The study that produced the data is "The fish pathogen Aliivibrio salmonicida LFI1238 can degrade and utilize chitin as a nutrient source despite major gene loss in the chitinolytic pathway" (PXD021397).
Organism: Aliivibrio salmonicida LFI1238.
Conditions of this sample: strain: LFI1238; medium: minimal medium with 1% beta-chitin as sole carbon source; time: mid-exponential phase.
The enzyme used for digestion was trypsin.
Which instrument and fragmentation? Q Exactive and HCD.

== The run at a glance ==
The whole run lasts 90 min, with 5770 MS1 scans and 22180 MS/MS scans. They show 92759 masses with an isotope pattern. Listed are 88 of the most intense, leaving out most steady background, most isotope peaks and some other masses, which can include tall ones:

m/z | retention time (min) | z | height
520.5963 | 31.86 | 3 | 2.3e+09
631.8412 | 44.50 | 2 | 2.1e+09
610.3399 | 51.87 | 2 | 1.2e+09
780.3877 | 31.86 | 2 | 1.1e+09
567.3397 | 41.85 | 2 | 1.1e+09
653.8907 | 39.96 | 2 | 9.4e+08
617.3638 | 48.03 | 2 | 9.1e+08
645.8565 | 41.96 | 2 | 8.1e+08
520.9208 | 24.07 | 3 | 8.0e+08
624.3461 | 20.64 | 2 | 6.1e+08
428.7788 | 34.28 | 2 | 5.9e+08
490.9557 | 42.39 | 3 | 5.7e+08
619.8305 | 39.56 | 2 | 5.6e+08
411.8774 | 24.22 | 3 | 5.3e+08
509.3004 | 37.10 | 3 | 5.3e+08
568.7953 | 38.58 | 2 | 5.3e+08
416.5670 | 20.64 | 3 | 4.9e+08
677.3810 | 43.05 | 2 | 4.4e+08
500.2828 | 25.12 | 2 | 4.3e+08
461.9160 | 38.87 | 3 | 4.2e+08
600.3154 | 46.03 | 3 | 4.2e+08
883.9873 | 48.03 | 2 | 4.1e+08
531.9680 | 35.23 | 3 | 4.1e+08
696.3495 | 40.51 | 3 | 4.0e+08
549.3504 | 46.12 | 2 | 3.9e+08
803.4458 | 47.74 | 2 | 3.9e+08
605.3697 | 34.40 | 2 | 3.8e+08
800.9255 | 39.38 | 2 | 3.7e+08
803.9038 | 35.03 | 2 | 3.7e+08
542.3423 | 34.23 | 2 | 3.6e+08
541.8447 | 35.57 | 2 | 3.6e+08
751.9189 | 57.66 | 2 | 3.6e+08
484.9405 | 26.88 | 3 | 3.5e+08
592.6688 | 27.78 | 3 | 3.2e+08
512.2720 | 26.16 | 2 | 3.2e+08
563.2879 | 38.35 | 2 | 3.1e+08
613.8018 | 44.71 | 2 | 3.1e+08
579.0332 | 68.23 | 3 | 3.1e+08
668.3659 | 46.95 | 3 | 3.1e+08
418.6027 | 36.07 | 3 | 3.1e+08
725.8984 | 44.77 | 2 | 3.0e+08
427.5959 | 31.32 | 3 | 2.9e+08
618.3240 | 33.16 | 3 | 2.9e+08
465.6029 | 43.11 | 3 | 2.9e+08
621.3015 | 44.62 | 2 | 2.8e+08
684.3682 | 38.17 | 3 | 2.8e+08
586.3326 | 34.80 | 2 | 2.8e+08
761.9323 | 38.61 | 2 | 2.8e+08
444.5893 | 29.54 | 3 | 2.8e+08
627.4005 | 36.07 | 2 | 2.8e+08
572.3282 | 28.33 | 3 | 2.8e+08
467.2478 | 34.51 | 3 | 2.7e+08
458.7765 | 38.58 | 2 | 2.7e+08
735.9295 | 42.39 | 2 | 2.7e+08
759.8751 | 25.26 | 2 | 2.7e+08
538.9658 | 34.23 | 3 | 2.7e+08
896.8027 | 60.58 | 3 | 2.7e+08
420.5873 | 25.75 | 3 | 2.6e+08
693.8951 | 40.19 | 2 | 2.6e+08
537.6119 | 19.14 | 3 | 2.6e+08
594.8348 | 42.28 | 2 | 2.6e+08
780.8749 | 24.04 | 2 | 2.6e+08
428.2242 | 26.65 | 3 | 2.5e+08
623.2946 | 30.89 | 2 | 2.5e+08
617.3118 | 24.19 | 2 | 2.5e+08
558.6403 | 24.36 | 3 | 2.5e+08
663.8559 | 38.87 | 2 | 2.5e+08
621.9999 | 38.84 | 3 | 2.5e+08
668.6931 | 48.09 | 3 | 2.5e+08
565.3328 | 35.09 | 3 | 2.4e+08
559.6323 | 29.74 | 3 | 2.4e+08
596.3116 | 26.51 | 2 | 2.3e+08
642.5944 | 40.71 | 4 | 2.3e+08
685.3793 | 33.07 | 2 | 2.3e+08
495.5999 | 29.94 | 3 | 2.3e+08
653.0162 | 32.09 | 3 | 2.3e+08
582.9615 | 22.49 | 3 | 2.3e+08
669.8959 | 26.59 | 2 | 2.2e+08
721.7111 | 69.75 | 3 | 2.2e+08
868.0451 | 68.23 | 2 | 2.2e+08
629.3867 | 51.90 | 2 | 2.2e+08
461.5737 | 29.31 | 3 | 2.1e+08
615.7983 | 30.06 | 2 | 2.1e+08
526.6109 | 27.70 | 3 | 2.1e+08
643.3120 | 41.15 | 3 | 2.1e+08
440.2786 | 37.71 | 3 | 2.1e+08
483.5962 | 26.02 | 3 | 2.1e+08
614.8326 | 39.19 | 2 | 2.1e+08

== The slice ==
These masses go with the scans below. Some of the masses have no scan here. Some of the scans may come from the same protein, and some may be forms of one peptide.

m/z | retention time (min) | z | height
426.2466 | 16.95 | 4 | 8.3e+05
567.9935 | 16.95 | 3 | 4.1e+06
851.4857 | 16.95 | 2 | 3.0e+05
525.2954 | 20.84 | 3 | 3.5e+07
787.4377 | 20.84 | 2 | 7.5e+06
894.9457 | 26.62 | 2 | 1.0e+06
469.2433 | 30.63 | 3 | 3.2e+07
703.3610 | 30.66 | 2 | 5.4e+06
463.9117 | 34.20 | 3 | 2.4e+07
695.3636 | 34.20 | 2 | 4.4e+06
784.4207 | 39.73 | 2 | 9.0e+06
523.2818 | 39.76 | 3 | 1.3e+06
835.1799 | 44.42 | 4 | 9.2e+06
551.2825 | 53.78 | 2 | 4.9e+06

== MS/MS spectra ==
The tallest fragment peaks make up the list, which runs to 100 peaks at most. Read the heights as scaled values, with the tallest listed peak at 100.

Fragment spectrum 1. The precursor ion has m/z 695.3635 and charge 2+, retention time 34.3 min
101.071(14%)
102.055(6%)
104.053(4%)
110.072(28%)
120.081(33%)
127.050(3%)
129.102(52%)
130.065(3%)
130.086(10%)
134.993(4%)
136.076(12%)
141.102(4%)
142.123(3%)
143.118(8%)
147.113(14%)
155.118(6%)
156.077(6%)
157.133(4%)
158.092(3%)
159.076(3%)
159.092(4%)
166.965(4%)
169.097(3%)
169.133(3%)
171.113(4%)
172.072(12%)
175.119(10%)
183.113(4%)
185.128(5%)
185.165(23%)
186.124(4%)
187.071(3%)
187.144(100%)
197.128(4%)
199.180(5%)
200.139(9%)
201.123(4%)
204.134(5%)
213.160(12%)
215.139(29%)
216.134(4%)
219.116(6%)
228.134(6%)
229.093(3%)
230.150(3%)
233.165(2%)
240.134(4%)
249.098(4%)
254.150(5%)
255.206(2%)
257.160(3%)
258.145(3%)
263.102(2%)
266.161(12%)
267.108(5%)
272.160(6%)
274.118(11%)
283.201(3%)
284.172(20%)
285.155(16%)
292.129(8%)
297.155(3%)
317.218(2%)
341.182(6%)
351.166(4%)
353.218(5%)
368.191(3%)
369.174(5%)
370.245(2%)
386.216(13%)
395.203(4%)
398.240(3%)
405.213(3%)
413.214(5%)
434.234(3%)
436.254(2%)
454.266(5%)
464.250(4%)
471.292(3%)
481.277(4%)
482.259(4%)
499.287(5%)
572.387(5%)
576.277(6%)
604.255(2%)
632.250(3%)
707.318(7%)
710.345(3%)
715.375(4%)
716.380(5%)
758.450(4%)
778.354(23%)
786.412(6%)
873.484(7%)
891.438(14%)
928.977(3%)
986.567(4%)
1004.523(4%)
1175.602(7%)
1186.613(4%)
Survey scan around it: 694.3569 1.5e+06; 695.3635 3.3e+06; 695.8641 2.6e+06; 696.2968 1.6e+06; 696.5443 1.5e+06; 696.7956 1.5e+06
Fragment ions: y1 +K = 147.113; y2 +H = 284.172; y3 +E = 413.214; y4 +Y = 576.277; y5 +M = 707.318; y6 +A = 778.354; y7 +I = 891.438; y8 +L = 1004.523; b2 +TL = 215.139; b3 +G = 272.160; b5 +NL = 499.287; y1-H2O = 129.102; y1-NH3 = 130.086; y2-H2O = 266.161; y3-H2O = 395.203; b2-H2O = 197.128; b3-H2O = 254.150; b4-H2O = 368.191; b4-NH3 = 369.174; b5-H2O = 481.277; b5-NH3 = 482.259; a2 = 187.144; a5 = 471.292; internal-LG-CO = 143.118; internal-IA-CO = 157.133; internal-LG = 171.113; internal-GN = 172.072; internal-IA = 185.128; internal-NL-CO = 200.139; internal-NL = 228.134; internal-EH-H2O = 249.098; internal-EH = 267.108; internal-LGN = 285.155; internal-LGNL = 398.240; Imm-E = 102.055; Imm-M = 104.053; Imm-H = 110.072; Imm-Y = 136.076
Candidate: TLGNLIAMYEHK (0.99)

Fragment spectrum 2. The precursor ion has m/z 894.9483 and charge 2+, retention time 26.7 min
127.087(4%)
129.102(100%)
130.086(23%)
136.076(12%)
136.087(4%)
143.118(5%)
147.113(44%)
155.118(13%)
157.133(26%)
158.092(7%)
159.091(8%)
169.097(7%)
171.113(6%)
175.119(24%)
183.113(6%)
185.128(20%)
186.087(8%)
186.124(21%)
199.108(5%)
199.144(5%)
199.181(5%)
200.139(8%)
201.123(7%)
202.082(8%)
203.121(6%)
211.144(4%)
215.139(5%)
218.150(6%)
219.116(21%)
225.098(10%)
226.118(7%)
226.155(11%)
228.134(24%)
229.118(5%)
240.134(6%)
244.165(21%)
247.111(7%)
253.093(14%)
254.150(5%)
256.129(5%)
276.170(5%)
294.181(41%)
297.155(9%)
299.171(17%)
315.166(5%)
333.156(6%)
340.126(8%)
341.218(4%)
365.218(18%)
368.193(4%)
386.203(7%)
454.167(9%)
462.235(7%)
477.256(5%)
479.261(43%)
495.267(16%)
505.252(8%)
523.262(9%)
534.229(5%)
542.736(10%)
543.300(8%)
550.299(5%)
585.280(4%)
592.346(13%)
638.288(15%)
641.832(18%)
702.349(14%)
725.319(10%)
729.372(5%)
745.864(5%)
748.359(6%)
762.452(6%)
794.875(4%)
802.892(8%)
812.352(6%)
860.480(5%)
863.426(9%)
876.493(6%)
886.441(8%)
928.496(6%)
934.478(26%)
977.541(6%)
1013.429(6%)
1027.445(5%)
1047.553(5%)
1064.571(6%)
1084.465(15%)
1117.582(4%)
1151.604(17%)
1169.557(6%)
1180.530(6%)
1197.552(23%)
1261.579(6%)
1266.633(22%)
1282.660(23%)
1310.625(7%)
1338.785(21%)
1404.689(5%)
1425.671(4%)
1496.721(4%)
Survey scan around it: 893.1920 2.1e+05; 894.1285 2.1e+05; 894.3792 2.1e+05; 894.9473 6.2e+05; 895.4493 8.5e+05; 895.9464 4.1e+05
Fragment ions: y1 +K = 147.113; y2 +F = 294.181; y3 +A = 365.218; y4 +N = 479.261; y5 +I = 592.346; y7 +GL = 762.452; y8 +N = 876.493; y9 +T = 977.541; y10 +S = 1064.571; y11 +S = 1151.604; y12 +D = 1266.633; y13++ +H = 702.349; y14++ +S = 745.864; y15++ +N = 802.892; b2 +AI = 185.128; b3 +N = 299.171; b4 +S = 386.203; b5 +H = 523.262; b6 +D = 638.288; b7 +S = 725.319; b8 +S = 812.352; b10 +TN = 1027.445; b11 +G = 1084.465; b11++ = 542.736; b12 +L = 1197.552; b13 +I = 1310.625; b15++ +NA = 748.359; y1-H2O = 129.102; y1-NH3 = 130.086; y2-H2O = 276.170; y4-NH3 = 462.235; y10-NH3 = 1047.553; b4-H2O = 368.193; b5-H2O = 505.252; b12-NH3 = 1180.530; a2 = 157.133; a5 = 495.267; a12 = 1169.557; precursor-NH3++ = 886.441; internal-GL-CO = 143.118; internal-NA-CO = 158.092; internal-GL = 171.113; internal-NA = 186.087; internal-IN-CO = 200.139; internal-NS = 202.082; internal-SH = 225.098; internal-IN = 228.134; internal-HD = 253.093; internal-INS-H2O = 297.155; internal-INS = 315.166; internal-NAF = 333.156; internal-SHD = 340.126; internal-LIN = 341.218; internal-NSHD = 454.167
Candidate: AINSHDSSTNGLINAFK (0.99)

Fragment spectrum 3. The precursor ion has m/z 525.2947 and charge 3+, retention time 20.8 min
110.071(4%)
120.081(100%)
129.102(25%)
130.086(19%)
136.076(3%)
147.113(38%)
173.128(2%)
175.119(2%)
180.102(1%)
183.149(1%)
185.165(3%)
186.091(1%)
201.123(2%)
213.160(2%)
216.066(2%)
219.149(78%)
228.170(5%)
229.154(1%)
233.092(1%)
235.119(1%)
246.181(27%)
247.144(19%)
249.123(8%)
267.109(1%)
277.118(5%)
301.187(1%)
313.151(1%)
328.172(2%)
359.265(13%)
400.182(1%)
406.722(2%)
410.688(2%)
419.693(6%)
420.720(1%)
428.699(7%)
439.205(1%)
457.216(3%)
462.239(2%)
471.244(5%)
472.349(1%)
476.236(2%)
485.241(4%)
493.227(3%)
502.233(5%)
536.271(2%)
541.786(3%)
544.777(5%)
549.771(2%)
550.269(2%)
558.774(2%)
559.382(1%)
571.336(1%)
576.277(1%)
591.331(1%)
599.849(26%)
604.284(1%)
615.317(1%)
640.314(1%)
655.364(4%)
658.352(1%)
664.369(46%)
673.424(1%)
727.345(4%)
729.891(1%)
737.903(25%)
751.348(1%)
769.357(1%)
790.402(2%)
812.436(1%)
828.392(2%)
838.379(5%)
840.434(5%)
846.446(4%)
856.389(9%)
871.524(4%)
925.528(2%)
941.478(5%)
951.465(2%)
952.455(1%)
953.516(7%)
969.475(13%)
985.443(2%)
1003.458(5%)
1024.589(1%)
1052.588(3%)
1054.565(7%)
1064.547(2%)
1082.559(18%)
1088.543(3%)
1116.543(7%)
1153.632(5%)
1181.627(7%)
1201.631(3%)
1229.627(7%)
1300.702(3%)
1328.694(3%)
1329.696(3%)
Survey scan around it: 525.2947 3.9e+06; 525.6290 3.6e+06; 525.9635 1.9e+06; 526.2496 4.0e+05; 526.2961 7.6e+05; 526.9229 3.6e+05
Fragment ions: y1 +K = 147.113; y2 +V = 246.181; y3 +L = 359.265; y4 +I = 472.349; y5 +S = 559.382; y6 +N = 673.424; y8 +PT = 871.524; y10++ +NR = 571.336; y11++ +G = 599.849; y12++ +E = 664.369; y13++ +F = 737.903; b2 +VF = 247.144; b12 = 1328.694; y1-H2O = 129.102; y1-NH3 = 130.086; y2-H2O = 228.170; y2-NH3 = 229.154; y11-NH3++ = 591.331; y12-H2O++ = 655.364; a2 = 219.149; a12 = 1300.702; internal-SI-CO = 173.128; internal-LV-CO = 185.165; internal-SI = 201.123; internal-LV = 213.160; internal-FE-CO = 249.123; internal-FE = 277.118; internal-PTN = 313.151; internal-GNR = 328.172; internal-PTNS = 400.182; internal-EGNR = 457.216; Imm-F = 120.081; b12 isotope = 1329.696
Candidate: VFEGNRPTNSILVK (0.99)

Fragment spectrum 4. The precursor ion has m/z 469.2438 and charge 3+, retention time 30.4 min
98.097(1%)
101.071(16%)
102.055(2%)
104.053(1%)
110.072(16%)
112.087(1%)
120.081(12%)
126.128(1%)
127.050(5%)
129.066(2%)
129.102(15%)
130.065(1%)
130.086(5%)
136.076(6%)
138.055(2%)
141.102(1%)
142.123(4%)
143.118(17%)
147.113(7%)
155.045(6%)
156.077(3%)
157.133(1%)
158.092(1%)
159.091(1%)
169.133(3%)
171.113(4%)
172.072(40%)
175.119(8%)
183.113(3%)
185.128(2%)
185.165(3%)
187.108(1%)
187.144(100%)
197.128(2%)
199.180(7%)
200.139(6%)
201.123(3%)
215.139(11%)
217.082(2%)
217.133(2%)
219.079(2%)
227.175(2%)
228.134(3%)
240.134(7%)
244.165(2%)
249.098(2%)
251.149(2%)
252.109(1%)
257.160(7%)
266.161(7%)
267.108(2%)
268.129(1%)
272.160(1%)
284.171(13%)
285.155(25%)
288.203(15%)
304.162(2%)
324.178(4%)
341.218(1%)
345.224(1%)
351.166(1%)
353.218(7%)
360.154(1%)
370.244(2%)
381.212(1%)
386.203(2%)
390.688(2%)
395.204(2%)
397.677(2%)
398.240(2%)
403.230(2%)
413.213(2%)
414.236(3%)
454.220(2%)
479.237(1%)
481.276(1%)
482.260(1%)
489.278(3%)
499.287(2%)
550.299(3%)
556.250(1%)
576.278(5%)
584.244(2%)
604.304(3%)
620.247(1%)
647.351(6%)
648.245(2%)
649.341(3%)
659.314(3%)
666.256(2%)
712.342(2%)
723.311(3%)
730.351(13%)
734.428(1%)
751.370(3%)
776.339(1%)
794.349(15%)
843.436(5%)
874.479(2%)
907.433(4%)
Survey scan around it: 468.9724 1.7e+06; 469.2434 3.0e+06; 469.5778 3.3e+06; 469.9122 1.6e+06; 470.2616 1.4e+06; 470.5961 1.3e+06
Compared with scan 1, the neutral mass is about 16.00 Da heavier. Recurring here: scan 1's b2, b3, b5, y1, y2, y3 and y4. Shifted by that mass: scan 1's y5 to 723.311, y6 to 794.349, y7 to 907.433.
Fragment ions: y1 +K = 147.113; y2 +H = 284.171; y3 +E = 413.213; y4 +Y = 576.278; y5 +M[Oxidation] = 723.311; y6 +A = 794.349; y6++ = 397.677; y7 +I = 907.433; y7++ = 454.220; b2 +TL = 215.139; b3 +G = 272.160; b4 +N = 386.203; b5 +L = 499.287; y1-H2O = 129.102; y1-NH3 = 130.086; y2-H2O = 266.161; y3-H2O = 395.204; y5-CH4SO = 659.314; y6-CH4SO = 730.351; y6-H2O = 776.339; y7-CH4SO = 843.436; b2-H2O = 197.128; b5-H2O = 481.276; b5-NH3 = 482.260; a2 = 187.144; a3 = 244.165; internal-LGN = 285.155; internal-NLI = 341.218; internal-LGNL = 398.240; Imm-E = 102.055; Imm-M = 104.053; Imm-H = 110.072; Imm-Y = 136.076
Candidate: TLGNLIAM[Oxidation]YEHK (0.99)

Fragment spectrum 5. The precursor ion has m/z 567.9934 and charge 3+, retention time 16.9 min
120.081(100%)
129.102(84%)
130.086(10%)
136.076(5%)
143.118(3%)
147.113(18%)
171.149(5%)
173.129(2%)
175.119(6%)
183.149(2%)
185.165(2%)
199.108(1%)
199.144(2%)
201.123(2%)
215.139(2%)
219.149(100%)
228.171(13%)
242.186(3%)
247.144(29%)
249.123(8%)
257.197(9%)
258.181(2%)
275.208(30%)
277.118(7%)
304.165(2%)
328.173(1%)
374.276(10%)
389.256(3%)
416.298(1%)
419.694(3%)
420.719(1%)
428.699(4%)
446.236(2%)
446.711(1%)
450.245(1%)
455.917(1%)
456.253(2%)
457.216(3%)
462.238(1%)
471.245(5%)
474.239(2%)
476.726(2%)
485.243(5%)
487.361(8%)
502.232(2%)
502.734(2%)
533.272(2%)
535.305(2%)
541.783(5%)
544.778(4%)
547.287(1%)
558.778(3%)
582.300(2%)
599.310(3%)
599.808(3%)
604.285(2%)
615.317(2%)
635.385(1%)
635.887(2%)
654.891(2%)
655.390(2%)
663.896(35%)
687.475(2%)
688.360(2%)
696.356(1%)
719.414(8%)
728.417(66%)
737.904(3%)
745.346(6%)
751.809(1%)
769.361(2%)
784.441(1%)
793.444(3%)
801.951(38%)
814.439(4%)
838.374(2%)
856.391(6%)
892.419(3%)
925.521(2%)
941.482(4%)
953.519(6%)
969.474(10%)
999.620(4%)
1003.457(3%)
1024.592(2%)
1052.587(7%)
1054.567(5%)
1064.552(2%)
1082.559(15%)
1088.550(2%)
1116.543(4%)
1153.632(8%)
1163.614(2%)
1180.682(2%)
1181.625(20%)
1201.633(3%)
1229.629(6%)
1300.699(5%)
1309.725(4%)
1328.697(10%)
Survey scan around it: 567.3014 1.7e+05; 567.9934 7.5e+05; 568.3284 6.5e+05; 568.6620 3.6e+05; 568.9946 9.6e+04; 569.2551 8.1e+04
Relative to scan 3, the neutral mass is about 128.10 Da heavier. Shared peaks include scan 3's b2, b12 and y1. Shifted by that mass, divided by the ion's charge: scan 3's y2 to 374.276 (y3 here), y3 to 487.361 (y4 here), y5 to 687.475 (y6 here), y8 to 999.620 (y9 here), y10++ to 635.385 (y11++ here).
Fragment ions: y1 +K = 147.113; y2 +K = 275.208; y3 +V = 374.276; y4 +L = 487.361; y6 +SI = 687.475; y9 +PTN = 999.620; y11++ +NR = 635.385; y12++ +G = 663.896; y13++ +E = 728.417; y14++ +F = 801.951; b2 +VF = 247.144; b12 = 1328.697; y1-H2O = 129.102; y1-NH3 = 130.086; y2-H2O = 257.197; y2-NH3 = 258.181; y12-H2O++ = 654.891; y13-H2O++ = 719.414; y14-NH3++ = 793.444; b11-H2O++ = 599.310; a2 = 219.149; a12 = 1300.699; internal-SI-CO = 173.129; internal-PT = 199.108; internal-SI = 201.123; internal-VK = 228.171; internal-FE-CO = 249.123; internal-FE = 277.118; internal-GNR = 328.173; internal-EGNR = 457.216; Imm-F = 120.081; b11-H2O++ isotope = 599.808; y11++ isotope = 635.887; y12-H2O++ isotope = 655.390
Candidate: VFEGNRPTNSILVKK (0.99)

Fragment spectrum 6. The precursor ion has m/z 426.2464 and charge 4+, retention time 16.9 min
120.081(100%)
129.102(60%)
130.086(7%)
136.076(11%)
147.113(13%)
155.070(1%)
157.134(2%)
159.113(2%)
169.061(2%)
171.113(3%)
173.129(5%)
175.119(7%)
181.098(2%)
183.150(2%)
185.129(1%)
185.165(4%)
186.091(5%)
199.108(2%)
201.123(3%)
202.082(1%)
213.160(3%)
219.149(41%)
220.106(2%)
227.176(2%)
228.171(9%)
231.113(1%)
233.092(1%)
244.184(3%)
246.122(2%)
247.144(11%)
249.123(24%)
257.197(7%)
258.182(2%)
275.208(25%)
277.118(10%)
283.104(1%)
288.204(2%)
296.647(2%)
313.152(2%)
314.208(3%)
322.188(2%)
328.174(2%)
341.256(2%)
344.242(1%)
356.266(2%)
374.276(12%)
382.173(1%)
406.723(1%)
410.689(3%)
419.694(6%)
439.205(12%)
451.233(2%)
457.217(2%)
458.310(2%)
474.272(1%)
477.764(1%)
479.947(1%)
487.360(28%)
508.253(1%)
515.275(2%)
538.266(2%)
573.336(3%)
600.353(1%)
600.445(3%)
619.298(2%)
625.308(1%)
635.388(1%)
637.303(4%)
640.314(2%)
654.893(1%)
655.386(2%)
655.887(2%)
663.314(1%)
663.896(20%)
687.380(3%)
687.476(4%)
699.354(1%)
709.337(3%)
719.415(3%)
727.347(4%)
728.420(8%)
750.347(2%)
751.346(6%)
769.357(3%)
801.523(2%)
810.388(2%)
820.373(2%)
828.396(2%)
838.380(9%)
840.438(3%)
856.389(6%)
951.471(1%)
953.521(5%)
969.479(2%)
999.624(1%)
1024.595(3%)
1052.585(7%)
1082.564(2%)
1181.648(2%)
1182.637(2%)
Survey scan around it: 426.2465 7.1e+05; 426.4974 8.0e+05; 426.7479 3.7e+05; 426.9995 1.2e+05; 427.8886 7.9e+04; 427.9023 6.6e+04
Same neutral mass as scan 5, at another charge and at about the same time. Shared peaks include scan 5's y2, y3, y4, y6, y9, y11++, y12++ and y13++.
Fragment ions: y1 +K = 147.113; y2 +K = 275.208; y3 +V = 374.276; y4 +L = 487.360; y4++ = 244.184; y5 +I = 600.445; y6 +S = 687.476; y6++ = 344.242; y7 +N = 801.523; y9 +PT = 999.624; y11++ +NR = 635.388; y12++ +G = 663.896; y13++ +E = 728.420; b2 +VF = 247.144; b8++ = 451.233; b9++ +N = 508.253; y1-H2O = 129.102; y1-NH3 = 130.086; y2-H2O = 257.197; y2-NH3 = 258.182; y3-H2O = 356.266; y12-H2O++ = 654.893; y12-NH3++ = 655.386; y13-H2O++ = 719.415; a2 = 219.149; internal-PT-CO = 171.113; internal-SI-CO = 173.129; internal-PT-H2O = 181.098; internal-LV-CO = 185.165; internal-PT = 199.108; internal-SI = 201.123; internal-NS = 202.082; internal-LV = 213.160; internal-IL = 227.176; internal-VK = 228.171; internal-FE-CO = 249.123; internal-FE = 277.118; internal-PTN = 313.152; internal-SIL = 314.208; internal-GNR = 328.174; internal-LVK = 341.256; internal-EGNR = 457.217; Imm-F = 120.081; y12-NH3++ isotope = 655.887
Candidate: VFEGNRPTNSILVKK (0.99)

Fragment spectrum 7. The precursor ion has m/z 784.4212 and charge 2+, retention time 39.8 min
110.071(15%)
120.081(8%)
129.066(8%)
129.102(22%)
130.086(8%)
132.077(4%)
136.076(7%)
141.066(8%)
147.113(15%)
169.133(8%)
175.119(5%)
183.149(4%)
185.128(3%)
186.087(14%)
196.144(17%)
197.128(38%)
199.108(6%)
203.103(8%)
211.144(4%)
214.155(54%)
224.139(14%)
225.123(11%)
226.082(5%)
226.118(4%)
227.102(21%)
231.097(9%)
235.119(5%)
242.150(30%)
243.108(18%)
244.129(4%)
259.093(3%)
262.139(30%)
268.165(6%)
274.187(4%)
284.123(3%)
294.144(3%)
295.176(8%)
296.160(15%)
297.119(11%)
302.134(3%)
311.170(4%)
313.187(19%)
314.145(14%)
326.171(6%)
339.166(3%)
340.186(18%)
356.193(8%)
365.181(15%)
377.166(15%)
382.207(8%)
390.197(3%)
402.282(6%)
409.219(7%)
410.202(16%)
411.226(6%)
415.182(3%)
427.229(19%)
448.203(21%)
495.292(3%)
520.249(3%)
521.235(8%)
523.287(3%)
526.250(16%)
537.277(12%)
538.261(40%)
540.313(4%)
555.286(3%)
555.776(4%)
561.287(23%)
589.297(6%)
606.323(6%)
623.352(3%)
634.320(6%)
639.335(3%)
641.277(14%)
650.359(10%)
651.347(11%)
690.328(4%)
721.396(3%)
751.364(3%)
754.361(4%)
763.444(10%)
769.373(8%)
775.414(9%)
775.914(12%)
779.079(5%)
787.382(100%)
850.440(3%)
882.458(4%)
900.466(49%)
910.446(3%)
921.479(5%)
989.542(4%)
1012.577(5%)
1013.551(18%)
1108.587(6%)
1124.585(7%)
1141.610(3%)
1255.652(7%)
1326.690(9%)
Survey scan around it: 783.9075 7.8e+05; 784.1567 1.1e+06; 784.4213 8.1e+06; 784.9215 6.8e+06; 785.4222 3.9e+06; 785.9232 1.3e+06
Fragment ions: y1 +K = 147.113; y2 +D = 262.139; y3 +D = 377.166; y4 +A = 448.203; y5 +L = 561.287; y6 +E = 690.328; y7 +P = 787.382; y8 +L = 900.466; y9 +I = 1013.551; y10 +Q = 1141.610; y11 +N = 1255.652; y12 +A = 1326.690; b2 +QL = 242.150; b3 +A = 313.187; b4 +N = 427.229; b5 +Q = 555.286; y1-H2O = 129.102; y1-NH3 = 130.086; y2-H2O = 244.129; y7-H2O = 769.373; y8-H2O = 882.458; y10-NH3 = 1124.585; b2-H2O = 224.139; b2-NH3 = 225.123; b3-H2O = 295.176; b3-NH3 = 296.160; b4-H2O = 409.219; b4-NH3 = 410.202; b5-H2O = 537.277; b5-NH3 = 538.261; b6-H2O = 650.359; b6-NH3 = 651.347; b7-H2O = 763.444; b9-H2O = 989.542; a2 = 214.155; precursor-H2O++ = 775.414; internal-LP-CO = 183.149; internal-LA = 185.128; internal-AN = 186.087; internal-PE-CO = 199.108; internal-LP = 211.144; internal-PE = 227.102; internal-NQ = 243.108; internal-ANQ = 314.145; internal-LPE = 340.186; internal-NQI = 356.193; internal-PELA = 411.226; internal-LADD = 415.182; internal-PELAD = 526.250; internal-PELADD = 641.277; precursor-H2O++ isotope = 775.914
Candidate: QLANQILPELADDK (0.99)

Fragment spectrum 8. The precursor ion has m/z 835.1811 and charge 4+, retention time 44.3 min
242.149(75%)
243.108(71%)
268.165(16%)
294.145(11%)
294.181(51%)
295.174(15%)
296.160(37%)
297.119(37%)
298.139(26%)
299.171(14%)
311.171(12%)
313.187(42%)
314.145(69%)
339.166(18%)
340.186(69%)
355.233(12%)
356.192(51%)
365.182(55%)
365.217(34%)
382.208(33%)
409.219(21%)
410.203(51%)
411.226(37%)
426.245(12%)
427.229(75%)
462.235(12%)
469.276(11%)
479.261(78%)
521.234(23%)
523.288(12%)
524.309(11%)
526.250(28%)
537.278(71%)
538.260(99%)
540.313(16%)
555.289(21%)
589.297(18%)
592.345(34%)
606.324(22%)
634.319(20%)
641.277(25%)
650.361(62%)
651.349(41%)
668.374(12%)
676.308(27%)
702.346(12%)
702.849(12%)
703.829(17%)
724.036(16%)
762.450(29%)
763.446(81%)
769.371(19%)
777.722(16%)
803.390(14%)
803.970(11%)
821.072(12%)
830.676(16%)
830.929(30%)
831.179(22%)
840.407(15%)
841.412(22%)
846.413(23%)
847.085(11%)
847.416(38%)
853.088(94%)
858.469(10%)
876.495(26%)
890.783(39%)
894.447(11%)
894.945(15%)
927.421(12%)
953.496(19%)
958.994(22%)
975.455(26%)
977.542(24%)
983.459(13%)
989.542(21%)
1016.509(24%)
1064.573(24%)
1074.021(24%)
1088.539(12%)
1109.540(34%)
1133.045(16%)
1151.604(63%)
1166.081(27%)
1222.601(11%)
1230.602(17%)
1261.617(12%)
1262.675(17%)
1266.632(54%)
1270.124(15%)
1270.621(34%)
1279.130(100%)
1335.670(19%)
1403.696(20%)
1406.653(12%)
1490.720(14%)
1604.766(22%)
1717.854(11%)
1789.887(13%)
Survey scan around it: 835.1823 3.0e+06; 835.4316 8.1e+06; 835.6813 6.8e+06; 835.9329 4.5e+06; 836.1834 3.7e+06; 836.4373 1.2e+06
Compared with scan 2, this peptide measures about 1548.81 Da heavier. Shared peaks include scan 2's y5, y7, y8, y9, y10, y11, y12 and y13++.
Fragment ions: y2 +FK = 294.181; y3 +A = 365.217; y4 +N = 479.261; y5 +I = 592.345; y7 +GL = 762.450; y8 +N = 876.495; y9 +T = 977.542; y10 +S = 1064.573; y11 +S = 1151.604; y12 +D = 1266.632; y13 +H = 1403.696; y13++ = 702.346; y14 +S = 1490.720; y15 +N = 1604.766; y16 +I = 1717.854; y17++ +A = 894.945; y18++ +K = 958.994; y19++ +D = 1016.509; y20++ +D = 1074.021; y21++ +A = 1109.540; y22++ +L = 1166.081; y22+++ = 777.722; y23++ +E = 1230.602; y24++ +P = 1279.130; y24+++ = 853.088; y25++ +L = 1335.670; y25+++ = 890.783; b2 +QL = 242.149; b3 +A = 313.187; b4 +N = 427.229; b5 +Q = 555.289; b6 +I = 668.374; y4-NH3 = 462.235; y24-H2O++ = 1270.124; y24-NH3++ = 1270.621; b3-H2O = 295.174; b3-NH3 = 296.160; b4-H2O = 409.219; b4-NH3 = 410.203; b5-H2O = 537.278; b5-NH3 = 538.260; b6-H2O = 650.361; b6-NH3 = 651.349; b7-H2O = 763.446; b9-H2O = 989.542; b16-H2O++ = 858.469; b23-H2O++ = 1222.601; precursor-H2O++++ = 830.676; precursor-NH3++++ = 830.929; internal-NQ = 243.108; internal-LAN = 299.171; internal-ANQ = 314.145; internal-LPE = 340.186; internal-QIL = 355.233; internal-NQI = 356.192; internal-PELA = 411.226; internal-NQIL = 469.276; internal-PELAD = 526.250; internal-PELADD = 641.277; y13++ isotope = 702.849; precursor-NH3++++ isotope = 831.179
Candidate: QLANQILPELADDKAINSHDSSTNGLINAFK (0.99)

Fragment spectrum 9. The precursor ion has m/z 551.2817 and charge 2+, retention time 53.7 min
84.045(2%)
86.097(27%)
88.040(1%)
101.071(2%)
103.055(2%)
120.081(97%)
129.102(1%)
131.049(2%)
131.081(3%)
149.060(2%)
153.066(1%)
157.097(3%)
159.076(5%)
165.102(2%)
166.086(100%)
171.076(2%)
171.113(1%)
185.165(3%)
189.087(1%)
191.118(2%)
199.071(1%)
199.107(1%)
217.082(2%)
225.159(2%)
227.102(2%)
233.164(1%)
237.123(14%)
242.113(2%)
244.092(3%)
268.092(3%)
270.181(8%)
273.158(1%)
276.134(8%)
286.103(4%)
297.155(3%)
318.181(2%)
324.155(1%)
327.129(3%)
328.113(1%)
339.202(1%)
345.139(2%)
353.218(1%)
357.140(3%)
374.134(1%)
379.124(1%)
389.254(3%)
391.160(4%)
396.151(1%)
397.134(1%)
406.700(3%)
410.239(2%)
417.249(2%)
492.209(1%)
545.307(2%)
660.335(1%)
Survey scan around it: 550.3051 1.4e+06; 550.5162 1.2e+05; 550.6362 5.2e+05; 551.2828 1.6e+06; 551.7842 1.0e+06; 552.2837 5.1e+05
Fragment ions: y1-H2O = 129.102; Imm-L/I = 86.097; Imm-F = 120.081
Candidate: ISSAYNTAFK (0.50)

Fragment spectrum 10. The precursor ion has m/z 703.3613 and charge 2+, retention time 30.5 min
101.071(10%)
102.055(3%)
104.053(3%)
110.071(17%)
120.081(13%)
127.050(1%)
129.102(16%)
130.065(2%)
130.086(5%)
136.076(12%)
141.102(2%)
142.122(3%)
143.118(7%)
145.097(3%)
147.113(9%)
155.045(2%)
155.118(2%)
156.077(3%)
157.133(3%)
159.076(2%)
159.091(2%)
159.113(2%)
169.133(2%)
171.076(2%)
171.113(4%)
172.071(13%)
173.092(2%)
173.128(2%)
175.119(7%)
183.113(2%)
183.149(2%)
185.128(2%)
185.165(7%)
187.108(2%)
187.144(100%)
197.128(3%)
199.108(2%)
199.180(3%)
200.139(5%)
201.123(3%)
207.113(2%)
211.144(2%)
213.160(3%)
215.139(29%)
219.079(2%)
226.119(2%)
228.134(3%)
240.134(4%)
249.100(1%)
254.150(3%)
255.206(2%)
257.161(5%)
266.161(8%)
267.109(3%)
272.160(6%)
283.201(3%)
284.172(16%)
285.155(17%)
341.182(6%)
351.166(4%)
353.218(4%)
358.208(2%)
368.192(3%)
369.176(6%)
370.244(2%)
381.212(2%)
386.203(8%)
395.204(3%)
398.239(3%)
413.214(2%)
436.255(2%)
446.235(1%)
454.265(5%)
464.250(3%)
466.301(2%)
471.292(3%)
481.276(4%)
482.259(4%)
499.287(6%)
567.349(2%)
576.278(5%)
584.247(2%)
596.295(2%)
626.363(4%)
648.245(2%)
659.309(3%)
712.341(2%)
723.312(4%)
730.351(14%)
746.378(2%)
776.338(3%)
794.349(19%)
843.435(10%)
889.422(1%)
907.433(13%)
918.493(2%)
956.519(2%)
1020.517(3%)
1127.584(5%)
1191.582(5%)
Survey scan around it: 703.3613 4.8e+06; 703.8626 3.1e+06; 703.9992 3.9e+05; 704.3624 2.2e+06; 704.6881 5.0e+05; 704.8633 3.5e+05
Same neutral mass as scan 4, in a different charge state and at about the same time. Recurring here: that scan's b5, y1, y2, y3, y4, y5, y6 and y7.
Fragment ions: y1 +K = 147.113; y2 +H = 284.172; y3 +E = 413.214; y4 +Y = 576.278; y5 +M[Oxidation] = 723.312; y6 +A = 794.349; y7 +I = 907.433; y8 +L = 1020.517; y10 +GN = 1191.582; y10++ = 596.295; b2 +TL = 215.139; b3 +G = 272.160; b4 +N = 386.203; b5 +L = 499.287; y1-H2O = 129.102; y1-NH3 = 130.086; y2-H2O = 266.161; y3-H2O = 395.204; y6-CH4SO = 730.351; y6-H2O = 776.338; y7-CH4SO = 843.435; y7-H2O = 889.422; y8-CH4SO = 956.519; y10-CH4SO = 1127.584; b2-H2O = 197.128; b3-H2O = 254.150; b4-H2O = 368.192; b4-NH3 = 369.176; b5-H2O = 481.276; b5-NH3 = 482.259; a2 = 187.144; a4 = 358.208; a5 = 471.292; internal-LG-CO = 143.118; internal-IA-CO = 157.133; internal-LG = 171.113; internal-GN = 172.071; internal-IA = 185.128; internal-NL-CO = 200.139; internal-AM[Oxidation] = 219.079; internal-NL = 228.134; internal-EH-H2O = 249.100; internal-EH = 267.109; internal-LGN = 285.155; internal-LGNL = 398.239; Imm-E = 102.055; Imm-M = 104.053; Imm-H = 110.071; Imm-Y = 136.076
Candidate: TLGNLIAM[Oxidation]YEHK (0.99)

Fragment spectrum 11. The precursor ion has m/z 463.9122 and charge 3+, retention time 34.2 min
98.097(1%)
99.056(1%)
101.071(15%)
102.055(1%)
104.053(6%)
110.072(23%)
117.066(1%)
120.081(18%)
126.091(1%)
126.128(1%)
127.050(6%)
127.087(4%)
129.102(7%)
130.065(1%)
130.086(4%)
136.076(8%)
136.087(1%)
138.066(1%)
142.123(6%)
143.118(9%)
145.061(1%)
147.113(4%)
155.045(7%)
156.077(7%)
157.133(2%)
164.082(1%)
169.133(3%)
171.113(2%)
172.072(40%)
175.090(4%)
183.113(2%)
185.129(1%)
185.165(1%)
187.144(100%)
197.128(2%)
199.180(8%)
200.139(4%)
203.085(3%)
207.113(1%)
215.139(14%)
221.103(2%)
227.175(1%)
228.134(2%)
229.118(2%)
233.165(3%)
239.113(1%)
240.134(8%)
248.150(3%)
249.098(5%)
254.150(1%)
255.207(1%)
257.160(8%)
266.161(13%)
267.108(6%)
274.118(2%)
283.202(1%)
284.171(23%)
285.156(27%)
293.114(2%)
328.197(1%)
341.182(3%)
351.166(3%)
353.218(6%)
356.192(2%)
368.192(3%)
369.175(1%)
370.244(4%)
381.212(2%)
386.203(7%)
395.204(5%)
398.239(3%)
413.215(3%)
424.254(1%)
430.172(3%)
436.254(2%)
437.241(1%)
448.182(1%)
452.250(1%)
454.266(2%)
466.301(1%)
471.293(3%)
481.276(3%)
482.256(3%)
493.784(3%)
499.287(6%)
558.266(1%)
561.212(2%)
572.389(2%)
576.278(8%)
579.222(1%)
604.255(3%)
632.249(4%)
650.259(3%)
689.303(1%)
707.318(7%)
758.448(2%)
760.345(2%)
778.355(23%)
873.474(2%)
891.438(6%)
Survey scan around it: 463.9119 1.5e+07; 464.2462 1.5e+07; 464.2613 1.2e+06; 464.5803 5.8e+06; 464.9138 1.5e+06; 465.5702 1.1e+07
The same neutral mass as scan 1, in a different charge state and at about the same time. Recurring here: scan 1's b5, y1, y2, y3, y4, y5, y6 and y7.
Fragment ions: y1 +K = 147.113; y2 +H = 284.171; y3 +E = 413.215; y3++ = 207.113; y4 +Y = 576.278; y5 +M = 707.318; y6 +A = 778.355; y7 +I = 891.438; b2 +TL = 215.139; b4 +GN = 386.203; b5 +L = 499.287; y1-H2O = 129.102; y1-NH3 = 130.086; y2-H2O = 266.161; y3-H2O = 395.204; y4-H2O = 558.266; y5-H2O = 689.303; y6-H2O = 760.345; b2-H2O = 197.128; b3-H2O = 254.150; b4-H2O = 368.192; b4-NH3 = 369.175; b5-H2O = 481.276; b5-NH3 = 482.256; a2 = 187.144; a5 = 471.293; internal-LG-CO = 143.118; internal-IA-CO = 157.133; internal-LG = 171.113; internal-GN = 172.072; internal-AM-CO = 175.090; internal-IA = 185.129; internal-LI-CO = 199.180; internal-NL-CO = 200.139; internal-AM = 203.085; internal-LI = 227.175; internal-NL = 228.134; internal-EH-CO = 239.113; internal-EH-H2O = 249.098; internal-EH = 267.108; internal-LGN = 285.156; internal-YE = 293.114; internal-LGNL = 398.239; internal-YEH = 430.172; internal-MYEH = 561.212; Imm-E = 102.055; Imm-M = 104.053; Imm-H = 110.072; Imm-Y = 136.076
Candidate: TLGNLIAMYEHK (0.99)

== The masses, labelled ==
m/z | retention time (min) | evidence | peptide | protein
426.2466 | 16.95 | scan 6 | VFEGNRPTNSILVKK | pgi
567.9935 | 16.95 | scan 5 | VFEGNRPTNSILVKK | pgi
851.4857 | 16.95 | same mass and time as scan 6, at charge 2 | VFEGNRPTNSILVKK | pgi
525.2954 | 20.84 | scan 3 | VFEGNRPTNSILVK | pgi
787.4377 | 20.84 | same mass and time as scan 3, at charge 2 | VFEGNRPTNSILVK | pgi
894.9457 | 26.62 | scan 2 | AINSHDSSTNGLINAFK | pgi
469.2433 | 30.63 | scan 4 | TLGNLIAM[Oxidation]YEHK | pgi
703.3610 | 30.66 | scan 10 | TLGNLIAM[Oxidation]YEHK | pgi
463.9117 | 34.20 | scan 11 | TLGNLIAMYEHK | pgi
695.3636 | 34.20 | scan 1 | TLGNLIAMYEHK | pgi
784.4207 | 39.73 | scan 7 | QLANQILPELADDK | pgi
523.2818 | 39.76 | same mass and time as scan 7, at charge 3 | QLANQILPELADDK | pgi
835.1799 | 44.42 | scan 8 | QLANQILPELADDKAINSHDSSTNGLINAFK | pgi
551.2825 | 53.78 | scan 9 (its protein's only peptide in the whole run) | ISSAYNTAFK (uncertain) | btuB, if the peptide is right (rests on one peptide)

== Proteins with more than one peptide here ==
- Scans 1, 2, 3, 4, 5, 6, 7, 8, 10 and 11: 6 peptides of Glucose-6-phosphate isomerase (pgi, B6ELK8). These scans cover residues 463-477, 482-493 and 516-546 of its 550 residues.